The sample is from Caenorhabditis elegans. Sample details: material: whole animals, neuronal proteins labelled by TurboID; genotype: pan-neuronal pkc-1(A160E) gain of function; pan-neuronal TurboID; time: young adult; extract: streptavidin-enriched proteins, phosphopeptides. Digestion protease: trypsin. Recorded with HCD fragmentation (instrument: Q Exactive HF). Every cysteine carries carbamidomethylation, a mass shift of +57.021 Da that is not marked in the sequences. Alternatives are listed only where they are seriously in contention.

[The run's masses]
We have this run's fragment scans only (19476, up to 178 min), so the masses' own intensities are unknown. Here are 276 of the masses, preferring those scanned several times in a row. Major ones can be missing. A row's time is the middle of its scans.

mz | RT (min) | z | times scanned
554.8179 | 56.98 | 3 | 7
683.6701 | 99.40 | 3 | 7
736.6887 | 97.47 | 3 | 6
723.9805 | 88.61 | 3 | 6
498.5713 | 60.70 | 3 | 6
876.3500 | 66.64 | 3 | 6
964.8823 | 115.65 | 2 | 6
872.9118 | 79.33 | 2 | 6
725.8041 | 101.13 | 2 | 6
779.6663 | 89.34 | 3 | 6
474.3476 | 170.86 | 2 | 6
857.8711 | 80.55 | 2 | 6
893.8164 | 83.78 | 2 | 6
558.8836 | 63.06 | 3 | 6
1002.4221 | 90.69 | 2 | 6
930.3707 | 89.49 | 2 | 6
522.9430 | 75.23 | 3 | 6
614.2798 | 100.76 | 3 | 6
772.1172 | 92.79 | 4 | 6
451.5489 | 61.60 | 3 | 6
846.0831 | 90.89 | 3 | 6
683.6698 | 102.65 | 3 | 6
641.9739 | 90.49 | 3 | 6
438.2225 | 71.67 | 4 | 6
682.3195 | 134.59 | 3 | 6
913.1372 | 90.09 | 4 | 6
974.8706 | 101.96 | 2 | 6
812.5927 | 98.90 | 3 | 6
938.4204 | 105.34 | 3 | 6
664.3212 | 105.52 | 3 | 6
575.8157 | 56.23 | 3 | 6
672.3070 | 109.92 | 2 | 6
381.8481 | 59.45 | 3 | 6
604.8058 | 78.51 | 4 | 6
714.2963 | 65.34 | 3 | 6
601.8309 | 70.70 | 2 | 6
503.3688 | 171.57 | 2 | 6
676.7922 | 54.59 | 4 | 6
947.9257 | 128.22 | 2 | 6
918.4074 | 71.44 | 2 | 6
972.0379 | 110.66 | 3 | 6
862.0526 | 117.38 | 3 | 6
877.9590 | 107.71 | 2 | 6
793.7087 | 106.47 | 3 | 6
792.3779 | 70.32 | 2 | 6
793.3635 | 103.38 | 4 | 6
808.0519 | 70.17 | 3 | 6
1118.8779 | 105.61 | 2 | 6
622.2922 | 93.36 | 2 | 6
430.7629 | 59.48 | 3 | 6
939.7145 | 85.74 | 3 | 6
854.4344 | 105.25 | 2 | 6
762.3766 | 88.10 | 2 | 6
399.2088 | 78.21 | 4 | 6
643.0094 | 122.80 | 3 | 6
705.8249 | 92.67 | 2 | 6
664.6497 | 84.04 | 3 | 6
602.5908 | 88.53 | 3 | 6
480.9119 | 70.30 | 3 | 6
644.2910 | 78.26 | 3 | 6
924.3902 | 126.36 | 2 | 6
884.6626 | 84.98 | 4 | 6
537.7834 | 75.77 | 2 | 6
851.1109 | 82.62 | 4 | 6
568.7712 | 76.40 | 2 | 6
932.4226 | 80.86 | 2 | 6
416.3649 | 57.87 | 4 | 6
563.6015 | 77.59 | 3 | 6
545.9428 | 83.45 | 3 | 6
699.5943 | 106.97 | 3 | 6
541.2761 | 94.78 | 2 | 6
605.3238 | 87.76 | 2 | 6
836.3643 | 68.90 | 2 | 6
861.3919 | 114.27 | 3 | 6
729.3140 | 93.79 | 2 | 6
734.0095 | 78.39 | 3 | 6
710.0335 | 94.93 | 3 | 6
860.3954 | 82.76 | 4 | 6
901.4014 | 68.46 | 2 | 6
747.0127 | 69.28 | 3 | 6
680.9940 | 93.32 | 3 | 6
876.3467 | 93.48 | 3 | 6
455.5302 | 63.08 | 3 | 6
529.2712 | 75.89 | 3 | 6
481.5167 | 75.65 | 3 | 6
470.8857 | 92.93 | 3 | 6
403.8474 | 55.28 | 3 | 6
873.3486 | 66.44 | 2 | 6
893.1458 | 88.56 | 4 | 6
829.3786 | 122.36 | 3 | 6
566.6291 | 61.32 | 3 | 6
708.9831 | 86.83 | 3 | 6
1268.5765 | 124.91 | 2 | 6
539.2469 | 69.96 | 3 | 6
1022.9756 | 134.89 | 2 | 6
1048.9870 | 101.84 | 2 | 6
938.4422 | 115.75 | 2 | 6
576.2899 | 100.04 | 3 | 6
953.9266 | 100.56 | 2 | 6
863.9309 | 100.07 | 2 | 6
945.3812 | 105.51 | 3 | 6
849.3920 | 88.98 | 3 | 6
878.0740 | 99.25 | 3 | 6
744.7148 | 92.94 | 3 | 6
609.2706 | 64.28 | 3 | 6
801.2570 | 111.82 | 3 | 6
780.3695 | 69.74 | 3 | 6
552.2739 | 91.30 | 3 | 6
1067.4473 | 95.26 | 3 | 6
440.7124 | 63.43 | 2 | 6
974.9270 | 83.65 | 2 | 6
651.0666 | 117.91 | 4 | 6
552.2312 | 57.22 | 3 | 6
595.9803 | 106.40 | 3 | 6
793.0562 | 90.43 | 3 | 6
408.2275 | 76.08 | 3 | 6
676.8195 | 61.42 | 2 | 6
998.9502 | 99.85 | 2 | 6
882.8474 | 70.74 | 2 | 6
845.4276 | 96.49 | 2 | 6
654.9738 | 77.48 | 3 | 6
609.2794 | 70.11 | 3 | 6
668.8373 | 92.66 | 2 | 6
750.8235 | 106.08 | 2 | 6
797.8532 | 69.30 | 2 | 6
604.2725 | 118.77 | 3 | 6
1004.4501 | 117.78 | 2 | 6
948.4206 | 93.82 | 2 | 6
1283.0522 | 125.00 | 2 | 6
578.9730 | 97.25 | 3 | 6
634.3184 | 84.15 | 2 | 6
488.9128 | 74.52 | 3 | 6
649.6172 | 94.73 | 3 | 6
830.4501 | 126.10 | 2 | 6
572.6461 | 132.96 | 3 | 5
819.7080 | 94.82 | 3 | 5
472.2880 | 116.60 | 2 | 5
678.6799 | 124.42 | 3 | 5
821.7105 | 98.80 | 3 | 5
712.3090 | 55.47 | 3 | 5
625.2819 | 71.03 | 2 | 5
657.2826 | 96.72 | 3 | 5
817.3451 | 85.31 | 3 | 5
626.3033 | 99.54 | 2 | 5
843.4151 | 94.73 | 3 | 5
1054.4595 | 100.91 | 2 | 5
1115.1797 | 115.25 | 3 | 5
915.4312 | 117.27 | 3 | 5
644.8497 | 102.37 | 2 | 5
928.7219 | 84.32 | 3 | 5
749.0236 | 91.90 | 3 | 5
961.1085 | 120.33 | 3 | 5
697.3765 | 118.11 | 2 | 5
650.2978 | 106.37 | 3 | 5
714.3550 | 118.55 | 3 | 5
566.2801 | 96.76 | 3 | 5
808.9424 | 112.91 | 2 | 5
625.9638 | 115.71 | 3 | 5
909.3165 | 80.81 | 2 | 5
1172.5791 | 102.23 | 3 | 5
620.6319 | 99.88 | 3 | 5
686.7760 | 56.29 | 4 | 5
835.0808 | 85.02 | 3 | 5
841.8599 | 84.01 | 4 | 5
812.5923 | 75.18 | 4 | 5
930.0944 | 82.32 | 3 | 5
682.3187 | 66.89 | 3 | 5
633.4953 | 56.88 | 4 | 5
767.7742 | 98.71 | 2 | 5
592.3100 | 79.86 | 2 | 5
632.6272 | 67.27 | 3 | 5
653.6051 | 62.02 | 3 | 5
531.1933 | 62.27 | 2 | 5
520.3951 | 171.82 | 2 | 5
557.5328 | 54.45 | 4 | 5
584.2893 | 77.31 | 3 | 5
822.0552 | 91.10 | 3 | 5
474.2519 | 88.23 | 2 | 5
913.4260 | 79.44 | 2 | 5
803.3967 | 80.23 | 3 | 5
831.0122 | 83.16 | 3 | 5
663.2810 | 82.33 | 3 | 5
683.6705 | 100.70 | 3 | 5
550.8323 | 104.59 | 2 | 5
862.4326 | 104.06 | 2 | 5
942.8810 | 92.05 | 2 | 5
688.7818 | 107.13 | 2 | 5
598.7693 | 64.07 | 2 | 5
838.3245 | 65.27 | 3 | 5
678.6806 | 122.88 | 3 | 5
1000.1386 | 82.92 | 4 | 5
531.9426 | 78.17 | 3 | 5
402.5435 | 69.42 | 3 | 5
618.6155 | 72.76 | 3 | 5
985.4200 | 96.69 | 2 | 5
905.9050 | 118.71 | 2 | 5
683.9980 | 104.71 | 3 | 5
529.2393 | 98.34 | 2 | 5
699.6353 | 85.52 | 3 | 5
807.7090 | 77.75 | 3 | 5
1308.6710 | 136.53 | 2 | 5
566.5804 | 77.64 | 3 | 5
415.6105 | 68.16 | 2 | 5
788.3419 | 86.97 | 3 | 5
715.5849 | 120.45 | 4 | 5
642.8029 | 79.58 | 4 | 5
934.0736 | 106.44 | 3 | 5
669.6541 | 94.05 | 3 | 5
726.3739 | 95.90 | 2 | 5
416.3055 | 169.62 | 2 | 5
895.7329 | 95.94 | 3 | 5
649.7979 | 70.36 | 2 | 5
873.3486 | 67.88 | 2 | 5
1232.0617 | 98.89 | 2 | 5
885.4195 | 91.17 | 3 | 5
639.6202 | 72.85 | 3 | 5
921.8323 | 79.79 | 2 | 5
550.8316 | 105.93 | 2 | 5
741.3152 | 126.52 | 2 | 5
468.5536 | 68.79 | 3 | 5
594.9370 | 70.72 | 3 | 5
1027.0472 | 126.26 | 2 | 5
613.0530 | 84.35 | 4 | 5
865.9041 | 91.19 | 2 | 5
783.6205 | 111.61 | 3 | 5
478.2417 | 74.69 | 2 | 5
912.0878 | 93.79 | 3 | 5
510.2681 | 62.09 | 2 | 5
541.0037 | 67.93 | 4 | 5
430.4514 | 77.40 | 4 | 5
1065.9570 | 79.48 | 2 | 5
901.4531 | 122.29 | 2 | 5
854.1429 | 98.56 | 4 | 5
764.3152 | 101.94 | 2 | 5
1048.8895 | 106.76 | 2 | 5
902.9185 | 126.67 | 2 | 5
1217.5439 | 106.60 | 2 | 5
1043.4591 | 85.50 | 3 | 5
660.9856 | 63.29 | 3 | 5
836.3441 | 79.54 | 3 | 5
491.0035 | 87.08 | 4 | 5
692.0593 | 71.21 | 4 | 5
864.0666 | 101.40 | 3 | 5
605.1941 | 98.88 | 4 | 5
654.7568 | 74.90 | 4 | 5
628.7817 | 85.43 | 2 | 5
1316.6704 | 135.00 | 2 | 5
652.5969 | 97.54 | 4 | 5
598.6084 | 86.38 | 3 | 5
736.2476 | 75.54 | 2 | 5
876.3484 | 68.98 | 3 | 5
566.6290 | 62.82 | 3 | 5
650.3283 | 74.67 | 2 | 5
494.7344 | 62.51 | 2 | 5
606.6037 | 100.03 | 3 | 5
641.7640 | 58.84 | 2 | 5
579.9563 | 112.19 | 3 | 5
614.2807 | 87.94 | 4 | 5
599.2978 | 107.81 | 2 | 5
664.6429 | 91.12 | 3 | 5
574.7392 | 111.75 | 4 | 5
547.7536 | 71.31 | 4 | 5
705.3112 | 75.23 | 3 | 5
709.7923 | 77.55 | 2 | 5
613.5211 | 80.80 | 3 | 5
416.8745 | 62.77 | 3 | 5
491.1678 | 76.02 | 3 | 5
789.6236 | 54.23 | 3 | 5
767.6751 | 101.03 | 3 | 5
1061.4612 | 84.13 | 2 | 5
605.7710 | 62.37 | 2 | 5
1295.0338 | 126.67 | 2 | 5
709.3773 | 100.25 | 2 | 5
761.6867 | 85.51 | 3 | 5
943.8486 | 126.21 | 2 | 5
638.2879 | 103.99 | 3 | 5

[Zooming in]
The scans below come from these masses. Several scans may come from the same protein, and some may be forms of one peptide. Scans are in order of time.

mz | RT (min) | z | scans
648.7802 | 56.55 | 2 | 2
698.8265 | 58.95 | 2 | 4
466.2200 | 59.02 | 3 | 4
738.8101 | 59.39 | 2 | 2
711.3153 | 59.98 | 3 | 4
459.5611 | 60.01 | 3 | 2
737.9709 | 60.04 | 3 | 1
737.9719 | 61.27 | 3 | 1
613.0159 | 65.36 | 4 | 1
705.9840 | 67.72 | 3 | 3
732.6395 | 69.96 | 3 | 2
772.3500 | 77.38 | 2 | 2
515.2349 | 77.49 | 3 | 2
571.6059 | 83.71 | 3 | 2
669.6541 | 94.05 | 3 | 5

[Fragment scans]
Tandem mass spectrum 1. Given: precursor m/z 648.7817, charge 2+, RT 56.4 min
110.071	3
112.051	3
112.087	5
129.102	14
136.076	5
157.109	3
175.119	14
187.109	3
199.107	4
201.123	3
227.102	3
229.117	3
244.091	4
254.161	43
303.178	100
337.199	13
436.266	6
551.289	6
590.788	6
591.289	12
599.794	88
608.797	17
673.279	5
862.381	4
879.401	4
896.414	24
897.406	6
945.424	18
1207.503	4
Sequence: RPT[Phospho]VDTEDQR
Confidence in the match: very strong
Alternative assignments: none found
Peak annotations:
R-NH3 immonium	112.087
y1-H2O	157.109
y1	175.119
internal DQ	244.091
b2	254.161
y2	303.178
b3-H3PO4	337.199
b4-H3PO4	436.266
b5-H3PO4	551.289
p-H3PO4 2+	599.794
y7	862.381
b8-H3PO4	896.414
y8-H3PO4	945.424

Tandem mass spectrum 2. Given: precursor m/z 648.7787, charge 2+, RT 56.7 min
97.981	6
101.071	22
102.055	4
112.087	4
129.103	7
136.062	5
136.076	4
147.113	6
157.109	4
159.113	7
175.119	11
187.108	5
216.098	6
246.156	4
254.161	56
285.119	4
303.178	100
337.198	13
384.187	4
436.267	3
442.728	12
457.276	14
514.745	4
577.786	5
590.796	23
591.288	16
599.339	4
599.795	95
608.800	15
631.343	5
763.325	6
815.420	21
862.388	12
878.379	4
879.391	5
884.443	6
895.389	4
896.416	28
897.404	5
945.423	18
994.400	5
The same precursor as scan 1 and at about the same time. Shared peaks include that scan's b2, y1, y2 and y7.
Sequence: RPT[Phospho]VDTEDQR
Confidence in the match: strong
Alternative assignments: none found
Peak annotations:
Q immonium	101.071
E immonium	102.055
R-NH3 immonium	112.087
y1-H2O	157.109
y1	175.119
b2	254.161
y2	303.178
b3-H3PO4	337.198
b4-H3PO4	436.267
p-H3PO4 2+	599.795
y6	763.325
y7	862.388
b8-H3PO4	896.416
y8-H3PO4	945.423
b8	994.400

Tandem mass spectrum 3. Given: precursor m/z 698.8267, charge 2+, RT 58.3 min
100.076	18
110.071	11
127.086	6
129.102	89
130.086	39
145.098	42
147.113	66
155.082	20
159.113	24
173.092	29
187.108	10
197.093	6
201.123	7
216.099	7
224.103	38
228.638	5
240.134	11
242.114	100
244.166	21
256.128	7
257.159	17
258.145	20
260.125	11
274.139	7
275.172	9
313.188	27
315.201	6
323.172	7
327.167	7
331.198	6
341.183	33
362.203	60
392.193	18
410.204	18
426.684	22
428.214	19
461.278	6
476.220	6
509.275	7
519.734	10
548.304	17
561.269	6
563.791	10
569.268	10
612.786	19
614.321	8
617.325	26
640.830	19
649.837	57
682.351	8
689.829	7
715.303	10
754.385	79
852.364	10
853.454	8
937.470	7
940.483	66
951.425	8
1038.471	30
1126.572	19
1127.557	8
Sequence: ATSVSVHS[Phospho]SVSQK
Confidence in the match: strong
Alternative assignments: none found
Peak annotations:
H immonium	110.071
y1-H2O	129.102
y1-NH3	130.086
a2	145.098
y1	147.113
b2-H2O	155.082
internal SV-CO	159.113
b2	173.092
internal SV	187.108
internal SQ	216.099
b3-H2O	242.114
internal SVS-H2O	256.128
y2-H2O	257.159
y2-NH3	258.145
b3	260.125
internal SVS	274.139
y2	275.172
b4-H2O	341.183
y3	362.203
y7 2+	426.684
b5-H2O	428.214
y4	461.278
y8 2+	476.220
y9 2+	519.734
y5	548.304
y11-H3PO4 2+	563.791
y10 2+	569.268
y11 2+	612.786
y12-H3PO4 2+	614.321
y6-H3PO4	617.325
p-H3PO4 2+	649.837
b7	682.351
p-H2O 2+	689.829
y6	715.303
y7-H3PO4	754.385
y7	852.364
y8-H3PO4	853.454
b10-H3PO4	937.470
y9-H3PO4	940.483
y8	951.425
y9	1038.471

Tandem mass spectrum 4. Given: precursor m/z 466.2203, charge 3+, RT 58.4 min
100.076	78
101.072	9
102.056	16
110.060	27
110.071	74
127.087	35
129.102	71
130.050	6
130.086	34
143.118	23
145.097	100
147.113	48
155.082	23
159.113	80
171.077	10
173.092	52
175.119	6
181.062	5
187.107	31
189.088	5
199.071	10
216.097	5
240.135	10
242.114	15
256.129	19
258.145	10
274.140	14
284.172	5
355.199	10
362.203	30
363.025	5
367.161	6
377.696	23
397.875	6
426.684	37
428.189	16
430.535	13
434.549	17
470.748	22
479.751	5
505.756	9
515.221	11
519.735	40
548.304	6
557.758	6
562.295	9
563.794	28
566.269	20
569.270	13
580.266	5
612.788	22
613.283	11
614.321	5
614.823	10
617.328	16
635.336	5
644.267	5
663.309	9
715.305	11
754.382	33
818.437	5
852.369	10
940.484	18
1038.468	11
Same neutral mass as scan 3, in a different charge state and at about the same time. Shared peaks include that scan's y5, y6, y7, y7 2+, y9, y9 2+, y10 2+ and y11 2+.
Sequence: ATSVSVHS[Phospho]SVSQK
Confidence in the match: strong
Alternative assignments: ATSVSVHSS[Phospho]VSQK, very weak
Peak annotations for the leading candidate:
Q immonium	101.072
H immonium	110.071
y1-H2O	129.102
y1-NH3	130.086
a2	145.097
y1	147.113
b2-H2O	155.082
internal SV-CO	159.113
internal TS-H2O	171.077
b2	173.092
internal SV	187.107
internal TS	189.088
internal SQ	216.097
b3-H2O	242.114
internal SVS-H2O	256.129
y2-NH3	258.145
internal SVS	274.140
y3	362.203
y7-H3PO4 2+	377.696
y7 2+	426.684
y9-H3PO4 2+	470.748
y9 2+	519.735
y5	548.304
y11-H3PO4 2+	563.794
y10 2+	569.270
y11 2+	612.788
y12-H3PO4 2+	614.321
y6-H3PO4	617.328
y12 2+	663.309
y6	715.305
y7-H3PO4	754.382
y7	852.369
y9-H3PO4	940.484
y9	1038.468

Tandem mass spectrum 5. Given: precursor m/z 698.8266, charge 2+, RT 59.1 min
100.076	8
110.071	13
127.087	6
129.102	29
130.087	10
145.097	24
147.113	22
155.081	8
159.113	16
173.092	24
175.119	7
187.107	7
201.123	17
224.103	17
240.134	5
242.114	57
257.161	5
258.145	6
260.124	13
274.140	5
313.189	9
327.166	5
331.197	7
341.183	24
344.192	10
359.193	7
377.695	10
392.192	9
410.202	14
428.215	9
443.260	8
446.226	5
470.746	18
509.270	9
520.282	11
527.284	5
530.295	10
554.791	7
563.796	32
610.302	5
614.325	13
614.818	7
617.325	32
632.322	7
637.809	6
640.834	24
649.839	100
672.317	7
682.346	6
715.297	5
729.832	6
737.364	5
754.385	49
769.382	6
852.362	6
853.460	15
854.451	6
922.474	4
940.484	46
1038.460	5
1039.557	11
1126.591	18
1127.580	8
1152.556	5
The same precursor as scan 3. A modification may sit on another residue here, which would move the fragments between the two sites. Recurring here: that scan's b2, b3, b7, y1, y6, y7 and y9.
Sequence: ATSVSVHSSVS[Phospho]QK
Confidence in the match: strong
Alternative assignments: ATSVSVHSS[Phospho]VSQK, very weak
Peak annotations for the leading candidate:
H immonium	110.071
y1-H2O	129.102
y1-NH3	130.087
a2	145.097
y1	147.113
b2-H2O	155.081
internal SV-CO	159.113
b2	173.092
internal SV	187.107
b3-H2O	242.114
y2-H2O	257.161
y2-NH3	258.145
b3	260.124
internal SVS	274.140
a4	331.197
b4-H2O	341.183
y3-H3PO4	344.192
b4	359.193
y7-H3PO4 2+	377.695
b5-H2O	428.215
y4-H3PO4	443.260
b5	446.226
y9-H3PO4 2+	470.746
y10-H3PO4 2+	520.282
b6-H2O	527.284
y5-H3PO4	530.295
y11-H3PO4 2+	563.796
y12-H3PO4 2+	614.325
y6-H3PO4	617.325
p-H3PO4 2+	649.839
b7	682.346
y6	715.297
y7-H3PO4	754.385
b8	769.382
y7	852.362
y8-H3PO4	853.460
y9-H3PO4	940.484
y9	1038.460
y10-H3PO4	1039.557
y11-H3PO4	1126.591
b12-H3PO4	1152.556

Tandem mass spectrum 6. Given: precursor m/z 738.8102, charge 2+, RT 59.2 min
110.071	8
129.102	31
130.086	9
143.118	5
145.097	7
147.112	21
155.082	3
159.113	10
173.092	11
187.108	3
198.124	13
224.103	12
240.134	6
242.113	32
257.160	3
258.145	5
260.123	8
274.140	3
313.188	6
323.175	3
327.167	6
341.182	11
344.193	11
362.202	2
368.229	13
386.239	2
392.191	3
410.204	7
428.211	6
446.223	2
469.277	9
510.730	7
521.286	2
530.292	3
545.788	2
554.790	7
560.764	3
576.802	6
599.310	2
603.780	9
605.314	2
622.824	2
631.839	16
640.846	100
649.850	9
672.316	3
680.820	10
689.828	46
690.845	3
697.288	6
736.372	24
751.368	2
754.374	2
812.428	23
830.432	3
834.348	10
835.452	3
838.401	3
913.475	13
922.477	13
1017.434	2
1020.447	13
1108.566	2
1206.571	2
Relative to scan 4, this peptide measures about 79.97 Da heavier. The peaks in common include scan 4's b2, y1 and y3.
Sequence: ATSVSVHS[Phospho]S[Phospho]VSQK
Confidence in the match: moderate
Alternative assignments: ATSVSVHS[Phospho]SVS[Phospho]QK, very weak; ATSVS[Phospho]VHSS[Phospho]VSQK, very weak
Peak annotations for the leading candidate:
H immonium	110.071
y1-H2O	129.102
y1-NH3	130.086
a2	145.097
y1	147.112
b2-H2O	155.082
b2	173.092
b3-H2O	242.113
y2-H2O	257.160
y2-NH3	258.145
b3	260.123
internal SVS	274.140
b4-H2O	341.182
y3-H2O	344.193
y3	362.202
b5-H2O	428.211
b5	446.223
y9-H3PO4 2+	510.730
y5-H3PO4	530.292
y11-H3PO4 2+	603.780
y6-H3PO4	697.288
b8-H3PO4	751.368
y7-H3PO4	834.348
b10-H3PO4	1017.434
y9-H3PO4	1020.447

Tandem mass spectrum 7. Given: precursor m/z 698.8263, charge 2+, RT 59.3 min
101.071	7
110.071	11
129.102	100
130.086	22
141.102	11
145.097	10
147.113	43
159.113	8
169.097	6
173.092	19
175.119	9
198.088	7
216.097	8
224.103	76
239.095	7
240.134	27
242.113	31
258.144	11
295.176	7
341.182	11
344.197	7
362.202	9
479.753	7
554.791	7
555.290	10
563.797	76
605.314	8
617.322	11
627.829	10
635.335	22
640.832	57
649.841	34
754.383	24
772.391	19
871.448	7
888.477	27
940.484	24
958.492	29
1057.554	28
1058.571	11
The same precursor as scan 3. A modification may sit on another residue here, which would move the fragments between the two sites. Shared peaks include scan 3's b2, y1 and y3.
Sequence: ATS[Phospho]VSVHSSVSQK
Confidence in the match: very strong
Alternative assignments: none found
Peak annotations:
Q immonium	101.071
H immonium	110.071
y1-H2O	129.102
y1-NH3	130.086
a2	145.097
y1	147.113
b2	173.092
internal SQ-H2O	198.088
internal SQ	216.097
b3-H3PO4	242.113
y2-NH3	258.144
b4-H3PO4	341.182
y3-H2O	344.197
y3	362.202
y9 2+	479.753
y11-H3PO4 2+	563.797
y6-H2O	617.322
y6	635.335
p-H3PO4 2+	649.841
y7-H2O	754.383
y7	772.391
y8	871.448
y9-H2O	940.484
y9	958.492
y10	1057.554

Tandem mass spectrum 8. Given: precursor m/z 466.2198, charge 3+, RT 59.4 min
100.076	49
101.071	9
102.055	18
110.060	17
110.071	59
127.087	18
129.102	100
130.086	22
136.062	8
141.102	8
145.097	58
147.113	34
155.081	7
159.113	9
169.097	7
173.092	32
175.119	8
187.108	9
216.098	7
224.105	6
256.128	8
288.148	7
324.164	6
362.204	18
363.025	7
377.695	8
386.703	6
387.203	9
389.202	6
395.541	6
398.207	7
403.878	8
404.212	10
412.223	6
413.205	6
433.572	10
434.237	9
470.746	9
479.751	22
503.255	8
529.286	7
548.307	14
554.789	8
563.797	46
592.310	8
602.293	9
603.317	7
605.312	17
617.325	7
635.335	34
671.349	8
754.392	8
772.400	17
The same neutral mass as scan 7, in a different charge state and at about the same time. Shared peaks include that scan's b2, y1, y3, y6, y7 and y9 2+.
Sequence: ATS[Phospho]VSVHSSVSQK
Confidence in the match: strong
Alternative assignments: ATSVS[Phospho]VHSSVSQK, very weak
Peak annotations for the leading candidate:
Q immonium	101.071
H immonium	110.071
y1-H2O	129.102
y1-NH3	130.086
a2	145.097
y1	147.113
b2-H2O	155.081
internal VS-CO	159.113
internal VS-H2O	169.097
b2	173.092
internal VS	187.108
internal SQ	216.098
internal SVH	324.164
y3	362.204
y7-H2O 2+	377.695
y7 2+	386.703
y9-H2O 2+	470.746
y9 2+	479.751
y10 2+	529.286
y5	548.307
y11-H3PO4 2+	563.797
y6-H2O	617.325
y6	635.335
y7-H2O	754.392
y7	772.400

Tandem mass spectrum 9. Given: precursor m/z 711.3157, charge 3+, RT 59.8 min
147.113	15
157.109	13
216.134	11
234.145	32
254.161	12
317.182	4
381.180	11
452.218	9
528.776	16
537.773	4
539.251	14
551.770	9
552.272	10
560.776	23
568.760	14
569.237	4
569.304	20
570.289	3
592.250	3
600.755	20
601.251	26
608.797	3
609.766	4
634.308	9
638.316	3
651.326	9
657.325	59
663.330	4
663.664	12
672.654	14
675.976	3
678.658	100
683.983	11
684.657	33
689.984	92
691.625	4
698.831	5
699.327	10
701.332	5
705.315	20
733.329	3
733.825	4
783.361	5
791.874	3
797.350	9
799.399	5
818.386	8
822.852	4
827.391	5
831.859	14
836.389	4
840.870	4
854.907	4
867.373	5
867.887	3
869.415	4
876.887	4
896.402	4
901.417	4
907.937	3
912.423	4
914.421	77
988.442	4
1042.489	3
Sequence: RPTVDTEDQRS[Phospho]EVSAM[Oxidation]SK
Confidence in the match: very strong
Alternative assignments: none found
Peak annotations:
y1	147.113
y2-H2O	216.134
y2	234.145
b2	254.161
y3-CH4SO	317.182
y3	381.180
y4	452.218
y5	539.251
b5-NH3	552.272
y10-H3PO4 2+	560.776
b5	569.304
y10-H2O 2+	600.755
y10-NH3 2+	601.251
y10 2+	609.766
b11-H3PO4 2+	634.308
y6	638.316
p-H3PO4 3+	678.658
p-CH4SO 3+	689.984
b12-H3PO4 2+	698.831
p-H2O 3+	705.315
y13-H3PO4 2+	733.329
y13-H3PO4 2+ M+1	733.825
b14-H3PO4 2+	791.874
b13 2+	797.350
b7	799.399
b15-H3PO4 2+	827.391
b14-H2O 2+	831.859
y8-H3PO4	836.389
b14 2+	840.870
b15-H2O 2+	867.373
b8-H2O	896.402
b8	914.421
b9	1042.489

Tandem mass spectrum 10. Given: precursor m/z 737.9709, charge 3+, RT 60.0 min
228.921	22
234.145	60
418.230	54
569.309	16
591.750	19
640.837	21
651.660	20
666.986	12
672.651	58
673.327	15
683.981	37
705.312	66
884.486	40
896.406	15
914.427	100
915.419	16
Sequence: RPTVDTEDQRSEVS[Phospho]AM[Oxidation]S[Phospho]K
Confidence in the match: very weak
Alternative assignments: RPTVDTEDQRS[Phospho]EVS[Phospho]AM[Oxidation]SK, very weak; RPTVDTEDQRS[Phospho]EVSAM[Oxidation]S[Phospho]K, very weak; RPTVDT[Phospho]EDQRS[Phospho]EVSAM[Oxidation]SK, very weak
Peak annotations for the leading candidate:
b5	569.309
p-H3PO4 3+	705.312
b8-H2O	896.406
b8	914.427

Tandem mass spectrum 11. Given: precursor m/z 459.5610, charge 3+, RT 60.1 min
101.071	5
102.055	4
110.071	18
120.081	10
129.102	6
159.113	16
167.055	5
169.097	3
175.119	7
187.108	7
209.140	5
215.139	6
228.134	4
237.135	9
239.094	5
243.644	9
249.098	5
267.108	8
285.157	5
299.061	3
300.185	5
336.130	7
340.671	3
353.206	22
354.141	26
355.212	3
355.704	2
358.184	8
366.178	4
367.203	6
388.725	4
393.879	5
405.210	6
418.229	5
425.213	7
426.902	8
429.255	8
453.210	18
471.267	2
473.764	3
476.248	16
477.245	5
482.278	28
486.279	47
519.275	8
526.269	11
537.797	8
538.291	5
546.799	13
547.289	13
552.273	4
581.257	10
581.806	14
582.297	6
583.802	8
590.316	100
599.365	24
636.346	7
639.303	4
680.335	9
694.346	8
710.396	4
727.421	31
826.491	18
Sequence: VSEHVQLGGS[Phospho]RK
Confidence in the match: very strong
Alternative assignments: none found
Peak annotations:
Q immonium	101.071
E immonium	102.055
H immonium	110.071
y1-H2O	129.102
a2	159.113
b2-H2O	169.097
b2	187.108
internal HV-CO	209.140
internal VQ	228.134
internal HV	237.135
y5-H3PO4 2+	243.644
internal EH-H2O	249.098
internal EH	267.108
y6-H3PO4 2+	300.185
internal SEH-H2O	336.130
b6 2+	340.671
internal SEH	354.141
internal EHV	366.178
a4	425.213
p-H3PO4 3+	426.902
y4-H3PO4	429.255
b4	453.210
y9-H3PO4 2+	482.278
y5-H3PO4	486.279
y10-H3PO4 2+	546.799
b5	552.273
y11-H3PO4 2+	590.316
y6-H3PO4	599.365
y11 2+	639.303
b6	680.335
y7-H3PO4	727.421
y8-H3PO4	826.491

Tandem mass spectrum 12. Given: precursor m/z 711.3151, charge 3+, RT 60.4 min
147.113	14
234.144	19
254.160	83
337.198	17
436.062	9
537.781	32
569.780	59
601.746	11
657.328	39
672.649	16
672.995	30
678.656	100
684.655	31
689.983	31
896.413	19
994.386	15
The same precursor as scan 9. A modification may sit on another residue here, which would move the fragments between the two sites. The peaks in common include scan 9's b2, y1 and y2.
Sequence: RPT[Phospho]VDTEDQRSEVSAM[Oxidation]SK
Confidence in the match: moderate
Alternative assignments: RPTVDT[Phospho]EDQRSEVSAM[Oxidation]SK, very weak
Peak annotations for the leading candidate:
y1	147.113
y2	234.144
b2	254.160
b3-H3PO4	337.198
y10-CH4SO 2+	537.781
y10 2+	569.780
p-H3PO4 3+	678.656
p-CH4SO 3+	689.983
b8-H3PO4	896.413
b8	994.386

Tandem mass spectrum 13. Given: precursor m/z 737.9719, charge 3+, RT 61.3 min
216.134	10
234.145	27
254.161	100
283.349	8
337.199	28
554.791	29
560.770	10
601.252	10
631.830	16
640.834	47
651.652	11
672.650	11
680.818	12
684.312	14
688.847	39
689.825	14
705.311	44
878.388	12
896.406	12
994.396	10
Sequence: RPT[Phospho]VDTEDQRSEVS[Phospho]AM[Oxidation]SK
Confidence in the match: very weak
Alternative assignments: RPT[Phospho]VDTEDQRS[Phospho]EVSAM[Oxidation]SK, very weak; RPT[Phospho]VDTEDQRSEVSAM[Oxidation]S[Phospho]K, very weak; RPTVDT[Phospho]EDQRSEVS[Phospho]AM[Oxidation]SK, very weak
Peak annotations for the leading candidate:
y2-H2O	216.134
y2	234.145
b2	254.161
b3-H3PO4	337.199
y10-H3PO4 2+	560.770
y10-NH3 2+	601.252
p-H3PO4 3+	705.311
b8-H3PO4	896.406
b8	994.396

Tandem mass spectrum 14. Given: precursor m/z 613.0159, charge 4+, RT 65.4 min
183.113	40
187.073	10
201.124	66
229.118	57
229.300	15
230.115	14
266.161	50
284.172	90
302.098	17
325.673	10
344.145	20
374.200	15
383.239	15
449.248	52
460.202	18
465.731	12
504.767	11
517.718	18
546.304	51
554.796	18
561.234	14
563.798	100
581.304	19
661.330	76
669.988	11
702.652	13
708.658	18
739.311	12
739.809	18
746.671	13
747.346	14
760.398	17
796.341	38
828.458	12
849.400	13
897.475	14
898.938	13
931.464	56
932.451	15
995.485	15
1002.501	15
Sequence: LDDAAS[Phospho]PRDHSDSAGNVDYVHK
Confidence in the match: weak
Alternative assignments: LDDAASPRDHSDS[Phospho]AGNVDYVHK, very weak; LDDAASPRDHS[Phospho]DSAGNVDYVHK, very weak
Peak annotations for the leading candidate:
internal DA	187.073
a2	201.124
b2	229.118
y2-H2O	266.161
y2	284.172
internal DDA	302.098
b3	344.145
y3	383.239
y4	546.304
y5	661.330
y6	760.398
b16-H3PO4 2+	796.341
y8	931.464
y9	1002.501

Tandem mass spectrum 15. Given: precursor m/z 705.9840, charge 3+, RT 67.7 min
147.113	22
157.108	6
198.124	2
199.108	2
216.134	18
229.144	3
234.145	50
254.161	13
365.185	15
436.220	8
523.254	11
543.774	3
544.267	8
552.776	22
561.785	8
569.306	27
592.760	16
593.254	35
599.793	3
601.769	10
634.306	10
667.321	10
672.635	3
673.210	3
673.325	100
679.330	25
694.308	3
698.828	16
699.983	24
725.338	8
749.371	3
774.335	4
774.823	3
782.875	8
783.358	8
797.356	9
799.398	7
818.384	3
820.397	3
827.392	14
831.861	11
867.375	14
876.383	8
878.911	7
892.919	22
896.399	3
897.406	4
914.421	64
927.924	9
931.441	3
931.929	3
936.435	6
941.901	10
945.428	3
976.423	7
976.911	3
Compared with scan 9, the neutral mass is about 16.00 Da lighter. The peaks in common include that scan's b2, b5, b7, b8, b13 2+, y1 and y2. Shifted by that mass, divided by the ion's charge: that scan's y3 to 365.185, y4 to 436.220, y5 to 523.254, y10 2+ to 601.769.
Sequence: RPTVDTEDQRS[Phospho]EVSAMSK
Confidence in the match: very strong
Alternative assignments: none found
Peak annotations:
y1	147.113
internal PT	199.108
y2-H2O	216.134
y2	234.145
b2	254.161
y3	365.185
y4	436.220
y5	523.254
y10-H3PO4 2+	552.776
b5	569.306
y10-H2O 2+	592.760
y10-NH3 2+	593.254
b10 2+	599.793
y10 2+	601.769
b11-H3PO4 2+	634.306
p-H3PO4 3+	673.325
b12-H3PO4 2+	698.828
p-H2O 3+	699.983
y13-H3PO4 2+	725.338
b13 2+	797.356
b7	799.398
b15-H3PO4 2+	827.392
b14-H2O 2+	831.861
b15-H2O 2+	867.375
b15 2+	876.383
b16-H3PO4 2+	892.919
b8	914.421
y17-H3PO4 2+	931.441
b17-H3PO4 2+	936.435
b16 2+	941.901
b17-H2O 2+	976.423
b17-NH3 2+	976.911

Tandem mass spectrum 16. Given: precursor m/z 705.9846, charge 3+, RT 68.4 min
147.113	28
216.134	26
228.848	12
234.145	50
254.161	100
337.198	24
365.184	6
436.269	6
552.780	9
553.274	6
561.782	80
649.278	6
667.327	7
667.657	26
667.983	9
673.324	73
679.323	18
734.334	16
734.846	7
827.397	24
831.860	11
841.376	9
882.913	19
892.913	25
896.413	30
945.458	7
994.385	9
Same precursor as scan 15. A modification may sit on another residue here, which would move the fragments between the two sites. Shared peaks include scan 15's b2, y1, y2 and y3.
Sequence: RPT[Phospho]VDTEDQRSEVSAMSK
Confidence in the match: strong
Alternative assignments: none found
Peak annotations:
y1	147.113
y2-H2O	216.134
y2	234.145
b2	254.161
b3-H3PO4	337.198
y3	365.184
b4-H3PO4	436.269
y10-H2O 2+	552.780
y10-NH3 2+	553.274
y10 2+	561.782
b5	649.278
p-H3PO4 3+	673.324
y13 2+	734.334
b15-H3PO4 2+	827.397
b14-H2O 2+	831.860
y15 2+	841.376
y16-H3PO4 2+	882.913
b16-H3PO4 2+	892.913
b8-H3PO4	896.413
b8	994.385

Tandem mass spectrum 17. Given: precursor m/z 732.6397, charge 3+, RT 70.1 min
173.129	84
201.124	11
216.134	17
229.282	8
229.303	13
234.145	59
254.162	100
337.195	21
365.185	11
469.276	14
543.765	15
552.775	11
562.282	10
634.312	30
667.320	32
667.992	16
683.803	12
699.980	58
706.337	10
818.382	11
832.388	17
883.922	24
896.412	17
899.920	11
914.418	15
Sequence: RPT[Phospho]VDTEDQRSEVS[Phospho]AMSK
Confidence in the match: very weak
Alternative assignments: RPT[Phospho]VDTEDQRS[Phospho]EVSAMSK, very weak; RPTVDT[Phospho]EDQRSEVS[Phospho]AMSK, very weak; RPTVDT[Phospho]EDQRS[Phospho]EVSAMSK, very weak
Peak annotations for the leading candidate:
y2-H2O	216.134
y2	234.145
b2	254.162
b3-H3PO4	337.195
y3	365.185
y10-H3PO4 2+	552.775
b11-H3PO4 2+	634.312
p-H3PO4 3+	699.980
y15-H3PO4 2+	832.388
b8-H3PO4	896.412

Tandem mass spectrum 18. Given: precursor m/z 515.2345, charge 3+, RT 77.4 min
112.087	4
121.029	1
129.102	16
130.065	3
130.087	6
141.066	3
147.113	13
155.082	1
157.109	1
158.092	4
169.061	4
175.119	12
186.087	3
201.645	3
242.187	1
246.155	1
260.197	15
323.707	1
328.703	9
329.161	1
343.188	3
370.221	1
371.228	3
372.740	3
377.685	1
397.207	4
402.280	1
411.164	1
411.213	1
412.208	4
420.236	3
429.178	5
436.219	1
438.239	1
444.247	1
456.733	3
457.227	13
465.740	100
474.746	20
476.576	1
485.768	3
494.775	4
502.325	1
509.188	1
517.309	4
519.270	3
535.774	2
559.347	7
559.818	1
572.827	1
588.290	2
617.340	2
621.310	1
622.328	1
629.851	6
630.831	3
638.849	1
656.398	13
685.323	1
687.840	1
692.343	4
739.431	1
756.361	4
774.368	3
Sequence: ANS[Phospho]RPTT[Phospho]PGLEIK
Confidence in the match: strong
Alternative assignments: none found
Peak annotations:
R-NH3 immonium	112.087
y1-H2O	129.102
y1-NH3	130.087
y1	147.113
a2	158.092
b2-NH3	169.061
b2	186.087
y2-H2O	242.187
y2	260.197
y6 2+	328.703
y7-H3PO4 2+	370.221
y3-H2O	371.228
internal PGLE	397.207
b4-H3PO4	411.213
y4	502.325
b4	509.188
y5	559.347
y6	656.398
y12-H3PO4 2+	687.840
y7-H3PO4	739.431

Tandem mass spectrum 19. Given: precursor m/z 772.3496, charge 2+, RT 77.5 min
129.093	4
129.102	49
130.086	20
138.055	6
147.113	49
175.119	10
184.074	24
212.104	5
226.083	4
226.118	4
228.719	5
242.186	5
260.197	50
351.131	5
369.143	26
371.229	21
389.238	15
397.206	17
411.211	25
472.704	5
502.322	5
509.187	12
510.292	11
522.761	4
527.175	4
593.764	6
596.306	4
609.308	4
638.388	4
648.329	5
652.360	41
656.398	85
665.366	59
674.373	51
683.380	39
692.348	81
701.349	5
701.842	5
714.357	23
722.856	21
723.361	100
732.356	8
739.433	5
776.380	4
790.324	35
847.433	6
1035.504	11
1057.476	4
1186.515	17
The same neutral mass as scan 18, at another charge and at about the same time. Shared peaks include scan 18's b4, y1, y2, y4 and y6.
Sequence: ANS[Phospho]RPTT[Phospho]PGLEIK
Confidence in the match: very strong
Alternative assignments: none found
Peak annotations:
y1-H2O	129.102
y1-NH3	130.086
y1	147.113
y2-H2O	242.186
y2	260.197
y3-H2O	371.229
y3	389.238
internal PGLE	397.206
b4-H3PO4	411.211
b9-H3PO4 2+	472.704
y4	502.322
b4	509.187
internal PGLEI	510.292
b11-H3PO4 2+	593.764
y10 2+	596.306
b6-H3PO4	609.308
y6-H2O	638.388
y6	656.398
p-H3PO4 2+	723.361
y7-H3PO4	739.433
b7-H3PO4	790.324
y9	1035.504
b10-H3PO4	1057.476
b11-H3PO4	1186.515

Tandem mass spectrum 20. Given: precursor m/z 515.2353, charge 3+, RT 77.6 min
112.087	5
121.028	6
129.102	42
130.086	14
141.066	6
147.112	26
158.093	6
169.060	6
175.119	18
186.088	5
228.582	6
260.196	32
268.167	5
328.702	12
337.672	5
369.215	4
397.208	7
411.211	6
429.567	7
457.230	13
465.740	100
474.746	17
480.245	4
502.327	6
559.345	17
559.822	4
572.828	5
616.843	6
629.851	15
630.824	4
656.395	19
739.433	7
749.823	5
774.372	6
The same neutral mass as scan 19, at another charge and at about the same time. Shared peaks include that scan's y1, y2, y4 and y6.
Sequence: ANS[Phospho]RPTT[Phospho]PGLEIK
Confidence in the match: moderate
Alternative assignments: ANSRPT[Phospho]T[Phospho]PGLEIK, very weak; ANS[Phospho]RPT[Phospho]TPGLEIK, very weak
Peak annotations for the leading candidate:
R-NH3 immonium	112.087
y1-H2O	129.102
y1-NH3	130.086
y1	147.112
a2	158.093
b2-NH3	169.060
b2	186.088
y2	260.196
internal PGL	268.167
y6 2+	328.702
internal PGLE	397.208
b4-H3PO4	411.211
y4	502.327
y5	559.345
y11-H3PO4 2+	630.824
y6	656.395
y7-H3PO4	739.433

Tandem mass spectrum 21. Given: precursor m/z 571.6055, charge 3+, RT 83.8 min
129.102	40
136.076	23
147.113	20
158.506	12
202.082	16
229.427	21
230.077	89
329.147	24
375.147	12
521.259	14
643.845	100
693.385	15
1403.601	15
Sequence: NDVPS[Phospho]RPSSVANYVK
Confidence in the match: very weak
Alternative assignments: NDVPSRPS[Phospho]SVANYVK, very weak; NDVPSRPSS[Phospho]VANYVK, very weak
Peak annotations for the leading candidate:
y1-H2O	129.102
Y immonium	136.076
y1	147.113
a2	202.082
b2	230.077
b3	329.147
b6 2+	375.147
y12-H3PO4 2+	643.845
y6	693.385

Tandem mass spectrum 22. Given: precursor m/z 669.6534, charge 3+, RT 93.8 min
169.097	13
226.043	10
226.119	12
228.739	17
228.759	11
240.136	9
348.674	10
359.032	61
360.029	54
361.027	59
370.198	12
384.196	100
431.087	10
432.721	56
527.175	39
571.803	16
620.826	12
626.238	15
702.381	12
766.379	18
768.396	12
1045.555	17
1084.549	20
Sequence: KFEHGAPPPLS[Phospho]PVFEM[Oxidation]K
Confidence in the match: strong
Alternative assignments: none found
Peak annotations:
internal GAP	226.119
b7 2+	384.196
b8 2+	432.721
y10-H3PO4 2+	571.803
b12-H3PO4 2+	620.826
y6-CH4SO	702.381
y6	766.379
y9-H3PO4	1045.555

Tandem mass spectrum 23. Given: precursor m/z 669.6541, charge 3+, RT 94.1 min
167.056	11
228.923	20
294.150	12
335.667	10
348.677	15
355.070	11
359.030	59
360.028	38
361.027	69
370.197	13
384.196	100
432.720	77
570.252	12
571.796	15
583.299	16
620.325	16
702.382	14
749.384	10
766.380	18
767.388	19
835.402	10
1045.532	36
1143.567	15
The same precursor as scan 22 and at about the same time. Recurring here: that scan's b7 2+, b8 2+ and y6.
Sequence: KFEHGAPPPLS[Phospho]PVFEM[Oxidation]K
Confidence in the match: strong
Alternative assignments: none found
Peak annotations:
y2	294.150
b6 2+	335.667
b7 2+	384.196
b8 2+	432.720
y4	570.252
y10-H3PO4 2+	571.796
y11-H3PO4 2+	620.325
y6-CH4SO	702.382
b7-H2O	749.384
y6	766.380
b7	767.388
y7-H3PO4	835.402
y9-H3PO4	1045.532

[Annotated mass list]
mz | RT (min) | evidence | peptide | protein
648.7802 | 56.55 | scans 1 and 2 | RPT[Phospho]VDTEDQR | hpo-34
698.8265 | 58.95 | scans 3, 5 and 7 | ATS[Phospho]VSVHSSVSQK | hpo-34
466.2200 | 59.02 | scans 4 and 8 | ATSVSVHS[Phospho]SVSQK (site uncertain) | hpo-34
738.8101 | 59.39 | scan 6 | ATSVSVHS[Phospho]S[Phospho]VSQK (site uncertain) | hpo-34
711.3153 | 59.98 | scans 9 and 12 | RPTVDTEDQRS[Phospho]EVSAM[Oxidation]SK | hpo-34
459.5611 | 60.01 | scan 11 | VSEHVQLGGS[Phospho]RK | hpo-34
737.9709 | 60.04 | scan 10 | RPTVDTEDQRSEVS[Phospho]AM[Oxidation]S[Phospho]K (only a guess) | hpo-34, if the peptide is right
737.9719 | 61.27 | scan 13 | RPT[Phospho]VDTEDQRSEVS[Phospho]AM[Oxidation]SK (only a guess) | hpo-34, if the peptide is right
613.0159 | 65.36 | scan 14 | LDDAAS[Phospho]PRDHSDSAGNVDYVHK (site uncertain) | ifo-1
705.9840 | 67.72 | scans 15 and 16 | RPTVDTEDQRS[Phospho]EVSAMSK | hpo-34
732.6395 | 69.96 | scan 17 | RPT[Phospho]VDTEDQRSEVS[Phospho]AMSK (only a guess) | hpo-34, if the peptide is right
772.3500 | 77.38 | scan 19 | ANS[Phospho]RPTT[Phospho]PGLEIK | ifo-1
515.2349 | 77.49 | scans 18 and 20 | ANS[Phospho]RPTT[Phospho]PGLEIK | ifo-1
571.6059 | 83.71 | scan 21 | NDVPS[Phospho]RPSSVANYVK (site uncertain) | hpo-34
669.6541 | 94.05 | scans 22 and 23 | KFEHGAPPPLS[Phospho]PVFEM[Oxidation]K | hpo-34

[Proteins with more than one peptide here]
- Scans 1, 2, 3, 4, 5, 6, 7, 8, 9, 11, 12, 15, 16, 21, 22 and 23: 6 peptides of Protein kinase domain-containing protein (hpo-34, Q93637). These scans cover residues 77-107, 486-502, 531-542 and 561-575 of its 772 residues. Scans 10, 13 and 17 may belong here too.
- Scans 14, 18, 19 and 20: 2 peptides of Intermediate Filament Organize (ifo-1, Q20330). These scans cover residues 803-815 and 822-843 of its 1292 residues.